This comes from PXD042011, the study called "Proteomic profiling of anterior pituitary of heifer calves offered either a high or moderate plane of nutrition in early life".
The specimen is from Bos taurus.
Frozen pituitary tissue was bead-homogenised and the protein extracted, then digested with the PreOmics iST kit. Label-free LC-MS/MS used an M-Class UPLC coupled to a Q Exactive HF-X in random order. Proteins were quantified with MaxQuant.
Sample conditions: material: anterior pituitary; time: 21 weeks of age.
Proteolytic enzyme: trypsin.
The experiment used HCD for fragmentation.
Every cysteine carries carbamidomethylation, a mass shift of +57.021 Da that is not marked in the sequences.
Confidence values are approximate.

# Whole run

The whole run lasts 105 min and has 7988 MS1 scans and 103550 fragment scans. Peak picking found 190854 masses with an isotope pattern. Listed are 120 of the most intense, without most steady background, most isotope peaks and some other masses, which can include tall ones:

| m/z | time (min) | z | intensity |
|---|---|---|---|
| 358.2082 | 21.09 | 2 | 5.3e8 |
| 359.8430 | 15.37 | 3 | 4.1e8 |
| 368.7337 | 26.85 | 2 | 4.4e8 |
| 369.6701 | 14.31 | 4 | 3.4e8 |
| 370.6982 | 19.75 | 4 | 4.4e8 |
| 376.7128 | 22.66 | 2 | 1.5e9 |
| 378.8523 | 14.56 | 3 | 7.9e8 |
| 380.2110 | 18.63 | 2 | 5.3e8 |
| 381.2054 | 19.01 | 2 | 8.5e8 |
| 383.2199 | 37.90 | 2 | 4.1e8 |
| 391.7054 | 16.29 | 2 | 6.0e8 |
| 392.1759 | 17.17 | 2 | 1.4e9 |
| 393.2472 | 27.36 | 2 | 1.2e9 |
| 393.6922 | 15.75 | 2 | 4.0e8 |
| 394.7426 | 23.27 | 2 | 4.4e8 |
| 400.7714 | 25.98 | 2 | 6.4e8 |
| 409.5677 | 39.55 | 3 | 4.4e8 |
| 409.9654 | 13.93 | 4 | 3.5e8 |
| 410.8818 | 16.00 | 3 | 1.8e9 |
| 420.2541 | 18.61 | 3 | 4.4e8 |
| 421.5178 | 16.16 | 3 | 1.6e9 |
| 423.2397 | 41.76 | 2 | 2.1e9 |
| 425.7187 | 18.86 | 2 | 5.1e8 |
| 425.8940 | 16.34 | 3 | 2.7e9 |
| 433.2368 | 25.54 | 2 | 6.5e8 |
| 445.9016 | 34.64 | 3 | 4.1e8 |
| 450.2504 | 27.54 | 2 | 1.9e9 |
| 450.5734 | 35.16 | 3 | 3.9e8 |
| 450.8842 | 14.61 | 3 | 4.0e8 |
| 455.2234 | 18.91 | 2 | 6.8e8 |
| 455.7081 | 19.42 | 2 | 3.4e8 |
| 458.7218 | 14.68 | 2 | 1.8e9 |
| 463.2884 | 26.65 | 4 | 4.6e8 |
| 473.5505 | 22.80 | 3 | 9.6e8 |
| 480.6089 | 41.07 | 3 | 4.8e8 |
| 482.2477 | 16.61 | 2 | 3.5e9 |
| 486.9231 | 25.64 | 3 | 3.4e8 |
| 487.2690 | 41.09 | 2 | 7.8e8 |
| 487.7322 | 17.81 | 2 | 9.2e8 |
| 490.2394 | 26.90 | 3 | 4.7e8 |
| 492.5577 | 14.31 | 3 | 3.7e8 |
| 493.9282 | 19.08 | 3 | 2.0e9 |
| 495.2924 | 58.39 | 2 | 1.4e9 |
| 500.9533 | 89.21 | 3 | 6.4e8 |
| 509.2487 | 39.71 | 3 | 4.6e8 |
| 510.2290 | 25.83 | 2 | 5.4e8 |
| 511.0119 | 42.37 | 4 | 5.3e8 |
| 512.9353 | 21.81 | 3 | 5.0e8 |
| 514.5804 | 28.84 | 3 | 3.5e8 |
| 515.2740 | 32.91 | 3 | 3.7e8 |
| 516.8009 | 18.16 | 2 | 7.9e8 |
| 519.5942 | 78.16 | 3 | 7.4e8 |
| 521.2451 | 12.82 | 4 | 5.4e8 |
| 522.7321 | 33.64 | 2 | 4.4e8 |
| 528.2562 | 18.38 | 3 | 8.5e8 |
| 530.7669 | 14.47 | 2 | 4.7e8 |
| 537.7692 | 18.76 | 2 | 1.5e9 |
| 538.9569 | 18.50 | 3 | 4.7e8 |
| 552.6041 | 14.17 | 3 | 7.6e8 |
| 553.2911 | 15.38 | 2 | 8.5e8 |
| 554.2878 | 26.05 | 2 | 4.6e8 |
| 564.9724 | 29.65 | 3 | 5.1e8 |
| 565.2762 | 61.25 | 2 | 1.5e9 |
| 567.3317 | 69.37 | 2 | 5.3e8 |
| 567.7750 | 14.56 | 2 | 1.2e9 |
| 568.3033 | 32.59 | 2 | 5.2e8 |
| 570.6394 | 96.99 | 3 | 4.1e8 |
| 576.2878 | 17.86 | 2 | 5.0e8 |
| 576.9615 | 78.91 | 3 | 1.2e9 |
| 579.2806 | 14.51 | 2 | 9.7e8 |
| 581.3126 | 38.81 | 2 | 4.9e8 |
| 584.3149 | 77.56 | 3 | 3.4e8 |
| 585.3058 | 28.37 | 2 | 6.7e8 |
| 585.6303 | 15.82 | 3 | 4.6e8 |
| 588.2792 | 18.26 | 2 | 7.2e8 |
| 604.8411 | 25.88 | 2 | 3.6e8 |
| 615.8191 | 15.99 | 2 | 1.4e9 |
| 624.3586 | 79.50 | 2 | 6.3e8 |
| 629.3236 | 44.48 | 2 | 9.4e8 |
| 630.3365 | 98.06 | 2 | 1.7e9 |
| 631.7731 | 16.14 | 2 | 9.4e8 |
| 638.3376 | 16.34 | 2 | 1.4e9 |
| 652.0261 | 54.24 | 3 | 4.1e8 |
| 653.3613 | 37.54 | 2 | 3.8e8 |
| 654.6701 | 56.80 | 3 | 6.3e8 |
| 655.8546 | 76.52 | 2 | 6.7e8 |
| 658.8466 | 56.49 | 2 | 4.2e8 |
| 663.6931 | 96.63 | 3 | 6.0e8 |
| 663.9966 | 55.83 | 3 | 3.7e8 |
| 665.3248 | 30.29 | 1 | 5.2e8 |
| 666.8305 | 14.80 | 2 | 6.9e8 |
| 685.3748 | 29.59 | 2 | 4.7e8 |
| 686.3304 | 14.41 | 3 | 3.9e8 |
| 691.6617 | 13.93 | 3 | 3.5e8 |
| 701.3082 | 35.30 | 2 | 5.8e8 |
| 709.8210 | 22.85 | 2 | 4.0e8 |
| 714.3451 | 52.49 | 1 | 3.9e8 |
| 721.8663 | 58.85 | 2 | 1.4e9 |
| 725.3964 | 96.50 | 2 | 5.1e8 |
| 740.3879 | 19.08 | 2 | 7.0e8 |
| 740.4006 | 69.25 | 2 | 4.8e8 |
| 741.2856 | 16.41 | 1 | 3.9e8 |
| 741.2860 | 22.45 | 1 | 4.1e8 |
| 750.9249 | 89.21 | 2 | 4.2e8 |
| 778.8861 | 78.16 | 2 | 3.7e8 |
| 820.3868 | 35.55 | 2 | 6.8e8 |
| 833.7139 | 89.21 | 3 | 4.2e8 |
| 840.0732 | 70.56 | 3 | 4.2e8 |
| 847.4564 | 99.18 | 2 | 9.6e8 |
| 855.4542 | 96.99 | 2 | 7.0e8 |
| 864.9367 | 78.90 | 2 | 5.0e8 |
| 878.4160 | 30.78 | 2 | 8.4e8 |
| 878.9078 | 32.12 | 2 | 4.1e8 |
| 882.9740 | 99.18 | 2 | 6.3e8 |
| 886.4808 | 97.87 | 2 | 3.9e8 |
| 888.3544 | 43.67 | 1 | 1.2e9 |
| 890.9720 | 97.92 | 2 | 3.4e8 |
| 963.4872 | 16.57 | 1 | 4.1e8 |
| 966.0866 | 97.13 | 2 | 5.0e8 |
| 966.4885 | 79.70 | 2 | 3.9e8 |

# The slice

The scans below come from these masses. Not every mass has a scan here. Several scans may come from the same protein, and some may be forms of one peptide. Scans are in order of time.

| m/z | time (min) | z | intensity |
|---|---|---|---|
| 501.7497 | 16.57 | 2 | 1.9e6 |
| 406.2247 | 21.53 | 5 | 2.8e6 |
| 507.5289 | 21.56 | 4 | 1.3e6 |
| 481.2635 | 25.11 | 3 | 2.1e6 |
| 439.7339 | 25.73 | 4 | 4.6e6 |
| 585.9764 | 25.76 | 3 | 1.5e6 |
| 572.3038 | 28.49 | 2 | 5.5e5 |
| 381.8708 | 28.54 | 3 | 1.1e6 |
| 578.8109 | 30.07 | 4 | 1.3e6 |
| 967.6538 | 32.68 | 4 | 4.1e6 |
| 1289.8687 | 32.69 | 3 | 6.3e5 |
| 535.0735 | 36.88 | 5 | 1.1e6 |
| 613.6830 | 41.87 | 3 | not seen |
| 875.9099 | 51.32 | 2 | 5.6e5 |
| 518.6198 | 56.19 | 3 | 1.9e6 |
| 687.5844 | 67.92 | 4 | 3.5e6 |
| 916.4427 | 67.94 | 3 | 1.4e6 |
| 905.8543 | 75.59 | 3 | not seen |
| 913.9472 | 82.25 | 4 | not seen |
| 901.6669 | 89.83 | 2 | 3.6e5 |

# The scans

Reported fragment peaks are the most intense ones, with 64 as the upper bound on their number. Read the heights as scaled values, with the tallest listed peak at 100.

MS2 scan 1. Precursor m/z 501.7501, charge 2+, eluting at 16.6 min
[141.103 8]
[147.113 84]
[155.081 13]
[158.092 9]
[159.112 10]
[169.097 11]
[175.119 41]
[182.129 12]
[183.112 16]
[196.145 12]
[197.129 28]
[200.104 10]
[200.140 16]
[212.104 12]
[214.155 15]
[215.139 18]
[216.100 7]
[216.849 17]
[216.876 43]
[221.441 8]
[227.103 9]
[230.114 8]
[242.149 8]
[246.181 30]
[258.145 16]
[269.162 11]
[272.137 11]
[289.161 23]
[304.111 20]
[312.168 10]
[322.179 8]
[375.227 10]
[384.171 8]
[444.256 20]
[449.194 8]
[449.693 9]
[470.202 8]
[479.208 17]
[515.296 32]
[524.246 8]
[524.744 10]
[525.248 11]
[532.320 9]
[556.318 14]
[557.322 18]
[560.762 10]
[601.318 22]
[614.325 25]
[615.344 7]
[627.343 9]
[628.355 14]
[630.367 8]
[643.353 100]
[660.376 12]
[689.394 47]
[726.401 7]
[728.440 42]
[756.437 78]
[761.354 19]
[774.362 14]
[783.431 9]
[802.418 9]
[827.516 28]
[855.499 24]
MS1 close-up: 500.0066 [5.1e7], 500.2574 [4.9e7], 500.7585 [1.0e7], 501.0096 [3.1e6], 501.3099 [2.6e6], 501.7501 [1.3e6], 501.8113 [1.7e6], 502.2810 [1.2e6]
Sequences that fit:
- QICPEVEK (90%)
Source protein: Medium-chain acyl-CoA ligase ACSF2, mitochondrial (ACSF2, Q17QJ1)
Fragment matches:
y1 147.113
a2 214.155
b2 242.149
y2-H2O 258.145
y3 375.227
b3-H2O 384.171
y5 601.318
y6 761.354

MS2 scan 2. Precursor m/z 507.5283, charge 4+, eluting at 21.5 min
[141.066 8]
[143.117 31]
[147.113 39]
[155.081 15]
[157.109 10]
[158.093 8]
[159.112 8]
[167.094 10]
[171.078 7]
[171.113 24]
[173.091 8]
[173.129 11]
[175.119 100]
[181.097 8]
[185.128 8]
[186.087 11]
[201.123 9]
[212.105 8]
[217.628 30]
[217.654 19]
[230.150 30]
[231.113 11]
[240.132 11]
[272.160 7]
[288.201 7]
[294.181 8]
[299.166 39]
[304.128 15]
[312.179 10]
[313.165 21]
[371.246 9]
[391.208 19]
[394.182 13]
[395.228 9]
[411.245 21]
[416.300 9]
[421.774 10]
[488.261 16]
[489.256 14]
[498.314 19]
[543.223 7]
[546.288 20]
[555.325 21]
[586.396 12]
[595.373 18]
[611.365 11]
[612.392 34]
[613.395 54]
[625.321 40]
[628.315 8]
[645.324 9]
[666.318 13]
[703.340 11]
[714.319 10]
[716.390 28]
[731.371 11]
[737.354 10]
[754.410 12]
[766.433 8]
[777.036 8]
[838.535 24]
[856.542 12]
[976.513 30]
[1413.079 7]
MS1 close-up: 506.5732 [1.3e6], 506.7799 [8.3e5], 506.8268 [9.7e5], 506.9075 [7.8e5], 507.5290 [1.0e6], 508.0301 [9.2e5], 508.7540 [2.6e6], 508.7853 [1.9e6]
Sequences that fit:
- ARYPHLGQKPGGSDFLRK (90%)
Source protein: cAMP-regulated phosphoprotein 19 (ARPP19, Q28055)
Fragment matches:
y1 147.113
b5 2+ 313.165
b3 391.208
y3 416.300
b4 488.261
b5 625.321
y9 976.513

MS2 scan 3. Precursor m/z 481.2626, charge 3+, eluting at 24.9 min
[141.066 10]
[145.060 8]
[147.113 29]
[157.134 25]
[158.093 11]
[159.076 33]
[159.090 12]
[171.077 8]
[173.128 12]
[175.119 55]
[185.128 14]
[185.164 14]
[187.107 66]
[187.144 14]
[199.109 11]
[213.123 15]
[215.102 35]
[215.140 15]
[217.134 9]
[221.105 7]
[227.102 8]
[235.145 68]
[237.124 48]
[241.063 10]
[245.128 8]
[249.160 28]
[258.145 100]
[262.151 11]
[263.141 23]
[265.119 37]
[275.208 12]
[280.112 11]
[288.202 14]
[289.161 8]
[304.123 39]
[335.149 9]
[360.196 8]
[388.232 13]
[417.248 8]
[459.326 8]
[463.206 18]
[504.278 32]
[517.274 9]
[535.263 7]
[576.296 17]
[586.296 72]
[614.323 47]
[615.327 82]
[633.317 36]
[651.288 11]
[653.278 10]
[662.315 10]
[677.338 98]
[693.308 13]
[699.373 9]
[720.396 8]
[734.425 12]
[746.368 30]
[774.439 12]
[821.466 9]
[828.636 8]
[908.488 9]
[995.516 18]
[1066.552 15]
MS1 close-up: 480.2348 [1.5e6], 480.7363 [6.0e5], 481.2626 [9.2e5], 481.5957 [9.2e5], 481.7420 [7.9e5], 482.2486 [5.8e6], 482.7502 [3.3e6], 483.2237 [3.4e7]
Sequences that fit:
- VYIASSSGSMAIKK (90%)
Source protein: Adapter SH3BGRL (SH3BGRL, Q58DU7)
Fragment matches:
y1 147.113
a2 235.145
b2-H2O 245.128
b2 263.141
y2 275.208
y4 459.326
y7 734.425
y8 821.466
y9 908.488
y10 995.516
y11 1066.552

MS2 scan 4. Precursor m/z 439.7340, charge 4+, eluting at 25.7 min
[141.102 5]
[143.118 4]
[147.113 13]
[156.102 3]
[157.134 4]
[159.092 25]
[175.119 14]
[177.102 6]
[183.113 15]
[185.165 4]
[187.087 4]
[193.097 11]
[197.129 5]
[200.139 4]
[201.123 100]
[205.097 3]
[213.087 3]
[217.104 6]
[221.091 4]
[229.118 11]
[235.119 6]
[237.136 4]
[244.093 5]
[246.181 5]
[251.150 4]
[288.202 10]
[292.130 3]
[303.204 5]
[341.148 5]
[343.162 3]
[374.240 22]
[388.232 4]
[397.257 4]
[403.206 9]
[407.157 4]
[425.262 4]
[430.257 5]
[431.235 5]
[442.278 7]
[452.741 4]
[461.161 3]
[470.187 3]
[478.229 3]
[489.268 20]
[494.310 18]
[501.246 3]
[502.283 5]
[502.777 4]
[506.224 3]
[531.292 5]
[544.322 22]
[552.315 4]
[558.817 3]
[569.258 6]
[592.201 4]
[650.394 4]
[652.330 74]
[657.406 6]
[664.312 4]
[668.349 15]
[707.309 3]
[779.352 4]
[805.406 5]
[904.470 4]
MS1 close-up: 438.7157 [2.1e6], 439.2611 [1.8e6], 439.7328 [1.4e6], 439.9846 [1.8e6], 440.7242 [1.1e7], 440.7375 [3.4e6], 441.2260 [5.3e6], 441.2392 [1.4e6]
Sequences that fit:
- VPDQEALVVHHENIR (90%)
Source protein: Medium-chain acyl-CoA ligase ACSF2, mitochondrial (ACSF2, Q17QJ1)
Fragment matches:
y1 175.119
b2 197.129
y2 288.202
y6 2+ 403.206
y7 2+ 452.741
y4 531.292
y9 2+ 558.817
b5 569.258
y5 668.349
y6 805.406
y7 904.470

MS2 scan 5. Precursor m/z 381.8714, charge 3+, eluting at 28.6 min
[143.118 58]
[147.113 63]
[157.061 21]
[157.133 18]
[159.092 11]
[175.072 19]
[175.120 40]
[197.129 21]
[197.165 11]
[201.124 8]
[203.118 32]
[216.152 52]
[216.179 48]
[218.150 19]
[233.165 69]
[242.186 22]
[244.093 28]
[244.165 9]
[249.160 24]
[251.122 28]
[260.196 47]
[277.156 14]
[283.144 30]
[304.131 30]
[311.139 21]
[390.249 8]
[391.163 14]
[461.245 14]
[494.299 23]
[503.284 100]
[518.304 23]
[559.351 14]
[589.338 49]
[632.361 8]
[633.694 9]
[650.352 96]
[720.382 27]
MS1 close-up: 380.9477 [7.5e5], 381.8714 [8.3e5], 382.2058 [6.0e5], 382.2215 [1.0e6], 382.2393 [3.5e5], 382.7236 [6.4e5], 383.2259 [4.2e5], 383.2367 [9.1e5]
Sequences that fit:
- IYFMAGASRK (99%)
Source protein: Endoplasmin (HSP90B1, Q95M18)
Fragment matches:
y1 147.113
a2 249.160
b2 277.156
y3 390.249
y5 518.304
y6 589.338
y7 720.382

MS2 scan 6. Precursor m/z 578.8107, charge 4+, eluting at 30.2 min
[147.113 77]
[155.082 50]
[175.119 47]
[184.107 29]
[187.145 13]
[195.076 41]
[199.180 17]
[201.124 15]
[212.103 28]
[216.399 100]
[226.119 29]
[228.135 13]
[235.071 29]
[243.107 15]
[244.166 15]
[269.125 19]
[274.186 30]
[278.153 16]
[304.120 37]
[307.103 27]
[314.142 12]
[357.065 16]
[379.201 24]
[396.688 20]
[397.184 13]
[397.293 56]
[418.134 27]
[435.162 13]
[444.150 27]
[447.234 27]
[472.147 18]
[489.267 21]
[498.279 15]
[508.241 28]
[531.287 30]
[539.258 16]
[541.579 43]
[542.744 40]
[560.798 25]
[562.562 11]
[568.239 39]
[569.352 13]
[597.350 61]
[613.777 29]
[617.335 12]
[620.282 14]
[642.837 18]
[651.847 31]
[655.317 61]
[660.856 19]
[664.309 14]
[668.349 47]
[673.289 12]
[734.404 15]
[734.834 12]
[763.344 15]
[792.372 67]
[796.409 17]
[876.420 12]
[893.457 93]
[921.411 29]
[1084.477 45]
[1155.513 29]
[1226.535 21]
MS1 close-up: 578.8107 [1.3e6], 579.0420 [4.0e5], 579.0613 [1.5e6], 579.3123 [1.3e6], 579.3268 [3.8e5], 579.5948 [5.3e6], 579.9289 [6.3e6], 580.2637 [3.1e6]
Sequences that fit:
- RVQNVHTGLDLSVPQHQEVR (99%)
Source protein: HCLS1-binding protein 3 (HS1BP3, A0A3Q1NI16)
Fragment matches:
y1 175.119
b3-NH3 2+ 184.107
y2 274.186
y7 2+ 447.234
b4 498.279
y4 531.287
b10 2+ 560.798
a5 569.352
b5 597.350
b11 2+ 617.335
int PQHQE 620.282
b12-H2O 2+ 651.847
b12 2+ 660.856
y5 668.349
b6 734.404
y6 796.409
y7-NH3 876.420
y7 893.457
Further peaks fit a co-eluting peptide: NPGNQAAYEHFETMK, 3+, precursor 579.59. Ions: y1 147.113, b2 212.103, b3 269.125, y2 278.153, y3 379.201, y4 508.241, y5 655.317, y6 792.372, y7 921.411, y8 1084.477, y9 1155.513

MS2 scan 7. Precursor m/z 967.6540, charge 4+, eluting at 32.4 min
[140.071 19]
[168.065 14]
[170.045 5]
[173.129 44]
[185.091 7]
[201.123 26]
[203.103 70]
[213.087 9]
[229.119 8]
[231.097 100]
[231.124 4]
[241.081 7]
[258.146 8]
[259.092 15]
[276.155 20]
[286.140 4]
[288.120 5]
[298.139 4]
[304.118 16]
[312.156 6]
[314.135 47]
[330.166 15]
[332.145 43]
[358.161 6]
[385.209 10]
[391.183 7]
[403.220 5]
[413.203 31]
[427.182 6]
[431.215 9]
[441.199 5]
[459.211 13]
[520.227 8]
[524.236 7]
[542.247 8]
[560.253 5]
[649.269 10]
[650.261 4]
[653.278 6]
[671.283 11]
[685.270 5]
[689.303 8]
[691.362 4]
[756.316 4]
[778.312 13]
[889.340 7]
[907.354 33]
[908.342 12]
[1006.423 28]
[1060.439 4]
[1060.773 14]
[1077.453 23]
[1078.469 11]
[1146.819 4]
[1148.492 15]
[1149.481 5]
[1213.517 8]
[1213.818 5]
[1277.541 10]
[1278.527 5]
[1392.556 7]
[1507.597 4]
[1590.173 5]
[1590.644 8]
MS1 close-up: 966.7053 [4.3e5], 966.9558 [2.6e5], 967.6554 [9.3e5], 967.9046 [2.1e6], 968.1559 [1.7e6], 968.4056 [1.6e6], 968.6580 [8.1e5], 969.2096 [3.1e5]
Sequences that fit:
- TETVEEPAEEEEAAKEDKEESDDEAAVEEEEDEK (99%)
Source protein: Endoplasmin (HSP90B1, Q95M18)
Fragment matches:
int TV-CO 173.129
int TV 201.123
a2 203.103
b2-H2O 213.087
int VE 229.119
b2 231.097
int EE-H2O 241.081
y2-H2O 258.146
int EE 259.092
y2 276.155
int EPA 298.139
int ETV-H2O 312.156
b3-H2O 314.135
int ETV 330.166
b3 332.145
int VEE 358.161
y3 391.183
a4 403.220
b4-H2O 413.203
int EEPA 427.182
b4 431.215
int ETVE 459.211
y4 520.227
b5-H2O 542.247
b5 560.253
y5 649.269
b6-H2O 671.283
int PAEEEE 685.270
b6 689.303
y6 778.312
y7-H2O 889.340
y7 907.354
y8 1006.423
y28 3+ 1060.439
y28 3+ iso1 1060.773
y9 1077.453
y10 1148.492
y11 1277.541
y12 1392.556
y13 1507.597
y28 2+ 1590.173

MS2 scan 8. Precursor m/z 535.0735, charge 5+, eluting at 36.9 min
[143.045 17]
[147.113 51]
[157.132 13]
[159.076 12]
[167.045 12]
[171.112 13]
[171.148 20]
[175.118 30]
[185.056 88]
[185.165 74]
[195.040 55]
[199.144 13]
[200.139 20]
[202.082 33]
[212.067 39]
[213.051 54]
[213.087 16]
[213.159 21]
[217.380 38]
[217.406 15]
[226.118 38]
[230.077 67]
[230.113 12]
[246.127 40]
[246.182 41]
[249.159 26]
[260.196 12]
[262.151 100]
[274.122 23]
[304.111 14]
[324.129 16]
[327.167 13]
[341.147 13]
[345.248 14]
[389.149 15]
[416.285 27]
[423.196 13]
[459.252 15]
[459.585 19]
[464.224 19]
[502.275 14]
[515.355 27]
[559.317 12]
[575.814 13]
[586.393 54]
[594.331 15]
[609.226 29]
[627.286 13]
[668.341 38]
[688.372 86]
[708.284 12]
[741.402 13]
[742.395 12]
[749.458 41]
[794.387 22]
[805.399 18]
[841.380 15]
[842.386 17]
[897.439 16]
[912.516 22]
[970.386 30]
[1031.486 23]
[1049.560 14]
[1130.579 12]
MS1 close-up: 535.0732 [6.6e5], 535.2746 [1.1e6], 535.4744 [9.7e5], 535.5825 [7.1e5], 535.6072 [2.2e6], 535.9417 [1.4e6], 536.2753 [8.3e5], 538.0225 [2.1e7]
Against scan 4, the neutral mass is about 915.42 Da heavier. Recurring here: that scan's y1, y5 and y6.
Sequences that fit:
- CLDATAQRVPDQEALVVHHENIR (90%)
Source protein: Medium-chain acyl-CoA ligase ACSF2, mitochondrial (ACSF2, Q17QJ1)
Fragment matches:
y1 175.118
a2 246.127
b2 274.122
b3 389.149
y8 2+ 502.275
y10 2+ 594.331
y5 668.341
y6 805.399
Further peaks fit a co-eluting peptide: DNPQTHYYAVAVVK, 3+, precursor 535.61. Ions: y1 147.113, b2 230.077, y2 246.182, y3 345.248, y4 416.285, y5 515.355, y6 586.393, y7 749.458, y8 912.516

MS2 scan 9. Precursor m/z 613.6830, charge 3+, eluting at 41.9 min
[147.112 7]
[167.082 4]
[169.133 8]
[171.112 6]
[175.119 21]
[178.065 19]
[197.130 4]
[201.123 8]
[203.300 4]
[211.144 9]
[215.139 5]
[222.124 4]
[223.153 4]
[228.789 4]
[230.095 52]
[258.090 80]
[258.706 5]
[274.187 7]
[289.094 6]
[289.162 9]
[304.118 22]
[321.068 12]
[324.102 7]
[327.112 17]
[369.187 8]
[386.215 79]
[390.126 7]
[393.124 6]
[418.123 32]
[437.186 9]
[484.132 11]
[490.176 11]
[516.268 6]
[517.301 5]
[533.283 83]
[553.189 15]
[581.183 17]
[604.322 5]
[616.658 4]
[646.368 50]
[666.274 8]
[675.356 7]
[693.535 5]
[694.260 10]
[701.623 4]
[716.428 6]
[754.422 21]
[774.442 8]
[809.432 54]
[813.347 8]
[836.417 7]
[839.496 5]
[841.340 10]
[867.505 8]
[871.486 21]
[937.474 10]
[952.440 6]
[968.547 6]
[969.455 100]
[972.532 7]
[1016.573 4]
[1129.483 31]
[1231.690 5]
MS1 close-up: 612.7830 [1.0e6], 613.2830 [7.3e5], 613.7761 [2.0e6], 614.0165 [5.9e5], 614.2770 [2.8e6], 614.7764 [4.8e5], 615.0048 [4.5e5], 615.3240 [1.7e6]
Sequences that fit:
- RGLASPTAITPVASPVSSK (90%)
Source protein: Supervillin (SVIL, O46385)
Fragment matches:
y1 147.112
y5 517.301
y6 604.322
y7 675.356
b8 754.422
y8 774.442
b9 867.505
y9 871.486
b10 968.547
y10 972.532

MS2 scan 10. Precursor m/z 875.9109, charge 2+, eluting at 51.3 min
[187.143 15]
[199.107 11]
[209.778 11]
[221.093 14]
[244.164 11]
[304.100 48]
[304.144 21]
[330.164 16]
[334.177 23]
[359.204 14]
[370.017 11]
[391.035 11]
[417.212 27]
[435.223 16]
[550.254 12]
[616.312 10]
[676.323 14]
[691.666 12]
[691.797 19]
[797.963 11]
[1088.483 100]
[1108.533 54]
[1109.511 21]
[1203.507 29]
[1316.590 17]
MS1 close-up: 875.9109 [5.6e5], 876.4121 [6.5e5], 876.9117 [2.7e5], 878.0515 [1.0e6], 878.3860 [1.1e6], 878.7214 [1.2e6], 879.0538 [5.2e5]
Sequences that fit:
- YGLTLDPEADSETPSR (90%)
Source protein: Supervillin (SVIL, O46385)
Fragment matches:
int TP 199.107
b2 221.093
int TLD 330.164
b3 334.177
y3 359.204
b4-H2O 417.212
b4 435.223
y6 676.323
y10 1088.483
y11 1203.507
y12 1316.590

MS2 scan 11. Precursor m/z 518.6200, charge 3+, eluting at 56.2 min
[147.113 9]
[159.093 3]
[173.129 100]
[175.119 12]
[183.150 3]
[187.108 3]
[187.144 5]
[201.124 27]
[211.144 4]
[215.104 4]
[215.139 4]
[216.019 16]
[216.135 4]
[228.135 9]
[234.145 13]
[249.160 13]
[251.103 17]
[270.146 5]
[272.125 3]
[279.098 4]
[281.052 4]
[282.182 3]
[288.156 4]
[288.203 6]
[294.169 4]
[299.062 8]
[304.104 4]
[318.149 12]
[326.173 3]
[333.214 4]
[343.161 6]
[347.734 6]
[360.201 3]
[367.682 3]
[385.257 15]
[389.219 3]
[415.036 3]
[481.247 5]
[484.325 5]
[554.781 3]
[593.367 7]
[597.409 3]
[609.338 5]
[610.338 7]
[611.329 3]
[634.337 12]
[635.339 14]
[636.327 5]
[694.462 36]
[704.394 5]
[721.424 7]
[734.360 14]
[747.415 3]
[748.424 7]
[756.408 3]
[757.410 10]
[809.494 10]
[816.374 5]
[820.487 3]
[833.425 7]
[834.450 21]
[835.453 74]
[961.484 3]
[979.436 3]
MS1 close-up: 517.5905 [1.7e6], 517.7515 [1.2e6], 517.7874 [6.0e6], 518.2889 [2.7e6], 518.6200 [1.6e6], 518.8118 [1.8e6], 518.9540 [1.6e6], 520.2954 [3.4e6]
Sequences that fit:
- HRPEDVVQFLVSK (99%)
Source protein: HCLS1-binding protein 3 (HS1BP3, A0A3Q1NI16)
Fragment matches:
y1 147.113
b3-H2O 2+ 187.108
y4-NH3 2+ 215.139
y2-H2O 216.135
y2 234.145
b2 294.169
b5 2+ 318.149
y3 333.214
b6 2+ 367.682
b8 2+ 481.247
b9 2+ 554.781
y5 593.367
b10 2+ 611.329
y6-NH3 704.394
y6 721.424
b6 734.360
y7 820.487
b7 833.425
b8 961.484
Further peaks fit a co-eluting peptide: TVSLSQMLR, 2+, precursor 517.79. Ions: y1 175.119, b2 201.124, b3 288.156, y2 288.203, y5 634.337, y6 747.415, y7 834.450

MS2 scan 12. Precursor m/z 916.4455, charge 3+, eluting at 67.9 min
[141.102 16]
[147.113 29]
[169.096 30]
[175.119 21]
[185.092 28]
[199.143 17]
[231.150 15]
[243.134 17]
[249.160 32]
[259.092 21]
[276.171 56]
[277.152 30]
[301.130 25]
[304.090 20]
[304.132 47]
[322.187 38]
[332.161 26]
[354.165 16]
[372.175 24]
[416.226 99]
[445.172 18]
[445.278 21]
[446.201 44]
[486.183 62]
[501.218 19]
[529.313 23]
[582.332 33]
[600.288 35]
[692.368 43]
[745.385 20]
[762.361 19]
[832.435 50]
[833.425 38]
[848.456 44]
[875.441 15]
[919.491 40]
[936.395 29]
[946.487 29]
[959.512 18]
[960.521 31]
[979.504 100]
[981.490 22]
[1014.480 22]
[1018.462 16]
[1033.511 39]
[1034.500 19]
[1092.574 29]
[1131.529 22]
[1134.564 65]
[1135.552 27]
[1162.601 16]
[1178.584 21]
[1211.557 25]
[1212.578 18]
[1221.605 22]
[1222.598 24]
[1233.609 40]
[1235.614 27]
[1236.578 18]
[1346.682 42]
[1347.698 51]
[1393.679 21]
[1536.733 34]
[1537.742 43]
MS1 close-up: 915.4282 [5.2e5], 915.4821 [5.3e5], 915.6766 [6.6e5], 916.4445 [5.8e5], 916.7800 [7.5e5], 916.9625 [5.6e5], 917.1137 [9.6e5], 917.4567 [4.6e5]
Sequences that fit:
- FKPAYNPYTEPSMEIFSYHQGLK (99%)
Source protein: Phenylalanine--tRNA ligase alpha subunit (FARSA, A7MBD4)
Fragment matches:
y1 147.113
b2 276.171
int PAY 332.161
int EPSM 445.172
y4 445.278
int PAYN 446.201
y5 582.332
y6 745.385
y7 832.435
y8 979.504
b8 981.490
y9 1092.574
b10 1211.557
y10 1221.605
y10 iso1 1222.598
y21 2+ 1236.578
y13 1536.733
y13 iso1 1537.742
Further peaks fit a co-eluting peptide: ELEEVVTSALQQETEK, 2+, precursor 916.96. Ions: b2 243.134, b3 372.175, b4 501.218, b5 600.288, y6 762.361, y7 875.441, y8 946.487, y9 1033.511, y10 1134.564

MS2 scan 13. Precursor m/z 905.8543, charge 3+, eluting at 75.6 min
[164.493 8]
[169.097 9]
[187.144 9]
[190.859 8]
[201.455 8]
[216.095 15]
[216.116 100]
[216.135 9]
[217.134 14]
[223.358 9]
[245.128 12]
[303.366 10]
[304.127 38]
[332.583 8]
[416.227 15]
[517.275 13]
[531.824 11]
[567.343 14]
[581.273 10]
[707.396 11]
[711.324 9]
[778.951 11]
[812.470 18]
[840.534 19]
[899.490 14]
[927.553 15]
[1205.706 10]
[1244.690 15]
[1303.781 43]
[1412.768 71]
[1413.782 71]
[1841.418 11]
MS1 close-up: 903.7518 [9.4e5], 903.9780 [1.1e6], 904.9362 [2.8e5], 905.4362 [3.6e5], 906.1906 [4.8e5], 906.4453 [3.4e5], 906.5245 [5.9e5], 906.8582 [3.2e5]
Sequences that fit:
- GVAGALRPLVQAAVPATSESPVLDLKR (60%)
- anything else (40%)
Source protein: Cytochrome b-c1 complex subunit Rieske, mitochondrial (UQCRFS1, P13272), if the peptide is right
Fragment matches:
b11 2+ 531.824
b12 2+ 567.343
y7 840.534
y8 927.553
y11 1244.690
b14 1303.781
y13 1412.768
y13 iso1 1413.782

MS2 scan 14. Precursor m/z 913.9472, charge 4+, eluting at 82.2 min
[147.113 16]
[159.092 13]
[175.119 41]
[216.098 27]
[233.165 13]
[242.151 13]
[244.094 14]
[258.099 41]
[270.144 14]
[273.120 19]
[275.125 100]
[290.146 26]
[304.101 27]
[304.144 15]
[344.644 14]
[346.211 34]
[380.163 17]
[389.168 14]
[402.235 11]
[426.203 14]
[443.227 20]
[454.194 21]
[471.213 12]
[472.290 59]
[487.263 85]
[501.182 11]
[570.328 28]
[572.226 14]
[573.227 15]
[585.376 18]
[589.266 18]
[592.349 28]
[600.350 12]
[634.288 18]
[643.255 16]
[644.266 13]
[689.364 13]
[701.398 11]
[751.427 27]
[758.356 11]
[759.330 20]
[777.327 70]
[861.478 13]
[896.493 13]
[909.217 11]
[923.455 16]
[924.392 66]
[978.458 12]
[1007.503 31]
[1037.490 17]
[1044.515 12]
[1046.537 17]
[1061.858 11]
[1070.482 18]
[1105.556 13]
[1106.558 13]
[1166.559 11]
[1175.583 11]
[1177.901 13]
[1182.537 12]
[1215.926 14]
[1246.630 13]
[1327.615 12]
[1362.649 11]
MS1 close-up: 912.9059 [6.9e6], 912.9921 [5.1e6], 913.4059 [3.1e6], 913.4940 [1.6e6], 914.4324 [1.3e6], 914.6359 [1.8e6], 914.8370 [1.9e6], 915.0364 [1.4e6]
Sequences that fit:
- GGENIYPAELEDFFHTHPQVQEVQVVGVKDDR (60%)
- anything else (40%)
Source protein: Medium-chain acyl-CoA ligase ACSF2, mitochondrial (ACSF2, Q17QJ1), if the peptide is right
Fragment matches:
y1 175.119
a3 216.098
b3 244.094
y2-NH3 273.120
y2 290.146
a5 443.227
b5-NH3 454.194
b5 471.213
b6 634.288
y6 689.364
b10 1044.515

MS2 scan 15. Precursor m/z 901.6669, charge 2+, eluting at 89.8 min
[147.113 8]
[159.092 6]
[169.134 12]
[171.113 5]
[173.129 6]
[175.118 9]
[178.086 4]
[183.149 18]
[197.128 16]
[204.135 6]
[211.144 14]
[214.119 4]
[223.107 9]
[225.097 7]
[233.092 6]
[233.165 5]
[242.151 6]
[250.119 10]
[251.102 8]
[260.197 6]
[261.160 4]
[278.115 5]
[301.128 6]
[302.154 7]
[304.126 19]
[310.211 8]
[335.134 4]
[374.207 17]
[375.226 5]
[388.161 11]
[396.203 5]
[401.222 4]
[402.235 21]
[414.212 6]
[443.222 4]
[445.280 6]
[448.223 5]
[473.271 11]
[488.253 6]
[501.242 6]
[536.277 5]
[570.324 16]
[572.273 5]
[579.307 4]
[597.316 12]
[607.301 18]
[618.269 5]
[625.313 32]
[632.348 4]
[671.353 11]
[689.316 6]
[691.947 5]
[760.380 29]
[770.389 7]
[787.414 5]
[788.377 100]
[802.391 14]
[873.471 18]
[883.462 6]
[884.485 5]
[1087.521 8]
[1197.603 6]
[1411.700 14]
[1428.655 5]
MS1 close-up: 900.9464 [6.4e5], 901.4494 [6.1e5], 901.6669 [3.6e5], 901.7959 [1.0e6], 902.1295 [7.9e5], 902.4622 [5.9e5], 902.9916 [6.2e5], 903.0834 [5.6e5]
Sequences that fit: none found

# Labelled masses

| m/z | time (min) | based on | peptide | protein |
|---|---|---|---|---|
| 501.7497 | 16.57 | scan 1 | QICPEVEK | ACSF2 |
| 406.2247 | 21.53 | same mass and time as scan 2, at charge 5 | ARYPHLGQKPGGSDFLRK | ARPP19 |
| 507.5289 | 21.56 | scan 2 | ARYPHLGQKPGGSDFLRK | ARPP19 |
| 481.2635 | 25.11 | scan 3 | VYIASSSGSMAIKK | SH3BGRL |
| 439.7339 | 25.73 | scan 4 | VPDQEALVVHHENIR | ACSF2 |
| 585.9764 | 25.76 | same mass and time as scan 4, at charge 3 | VPDQEALVVHHENIR | ACSF2 |
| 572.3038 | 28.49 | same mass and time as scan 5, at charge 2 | IYFMAGASRK | HSP90B1 |
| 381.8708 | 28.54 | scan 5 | IYFMAGASRK | HSP90B1 |
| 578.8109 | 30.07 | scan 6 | RVQNVHTGLDLSVPQHQEVR | HS1BP3 |
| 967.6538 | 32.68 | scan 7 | TETVEEPAEEEEAAKEDKEESDDEAAVEEEEDEK | HSP90B1 |
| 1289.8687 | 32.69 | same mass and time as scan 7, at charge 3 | TETVEEPAEEEEAAKEDKEESDDEAAVEEEEDEK | HSP90B1 |
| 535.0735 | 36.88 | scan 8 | CLDATAQRVPDQEALVVHHENIR | ACSF2 |
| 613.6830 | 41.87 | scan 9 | RGLASPTAITPVASPVSSK | SVIL |
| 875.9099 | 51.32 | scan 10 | YGLTLDPEADSETPSR | SVIL |
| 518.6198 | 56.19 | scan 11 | HRPEDVVQFLVSK | HS1BP3 |
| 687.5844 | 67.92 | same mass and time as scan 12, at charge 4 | FKPAYNPYTEPSMEIFSYHQGLK | FARSA |
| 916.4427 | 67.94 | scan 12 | FKPAYNPYTEPSMEIFSYHQGLK | FARSA |
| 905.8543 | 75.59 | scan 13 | GVAGALRPLVQAAVPATSESPVLDLKR (uncertain) | UQCRFS1, if the peptide is right |
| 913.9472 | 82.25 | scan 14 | GGENIYPAELEDFFHTHPQVQEVQVVGVKDDR (uncertain) | ACSF2, if the peptide is right |
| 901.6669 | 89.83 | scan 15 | unlabelled | - |

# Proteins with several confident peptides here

- Scans 1, 4 and 8: 3 peptides of Medium-chain acyl-CoA ligase ACSF2, mitochondrial (ACSF2, Q17QJ1). These scans cover residues 77-99 and 192-199 of its 615 residues. Scan 14 may belong here too.
- Scans 5 and 7: 2 peptides of Endoplasmin (HSP90B1, Q95M18). These scans cover residues 286-319 and 538-547 of its 804 residues.
- Scans 6 and 11: 2 peptides of HCLS1-binding protein 3 (HS1BP3, A0A3Q1NI16). These scans cover residues 32-51 and 77-89 of its 415 residues.
- Scans 9 and 10: 2 peptides of Supervillin (SVIL, O46385). These scans cover residues 120-135 and 1201-1219 of its 2194 residues.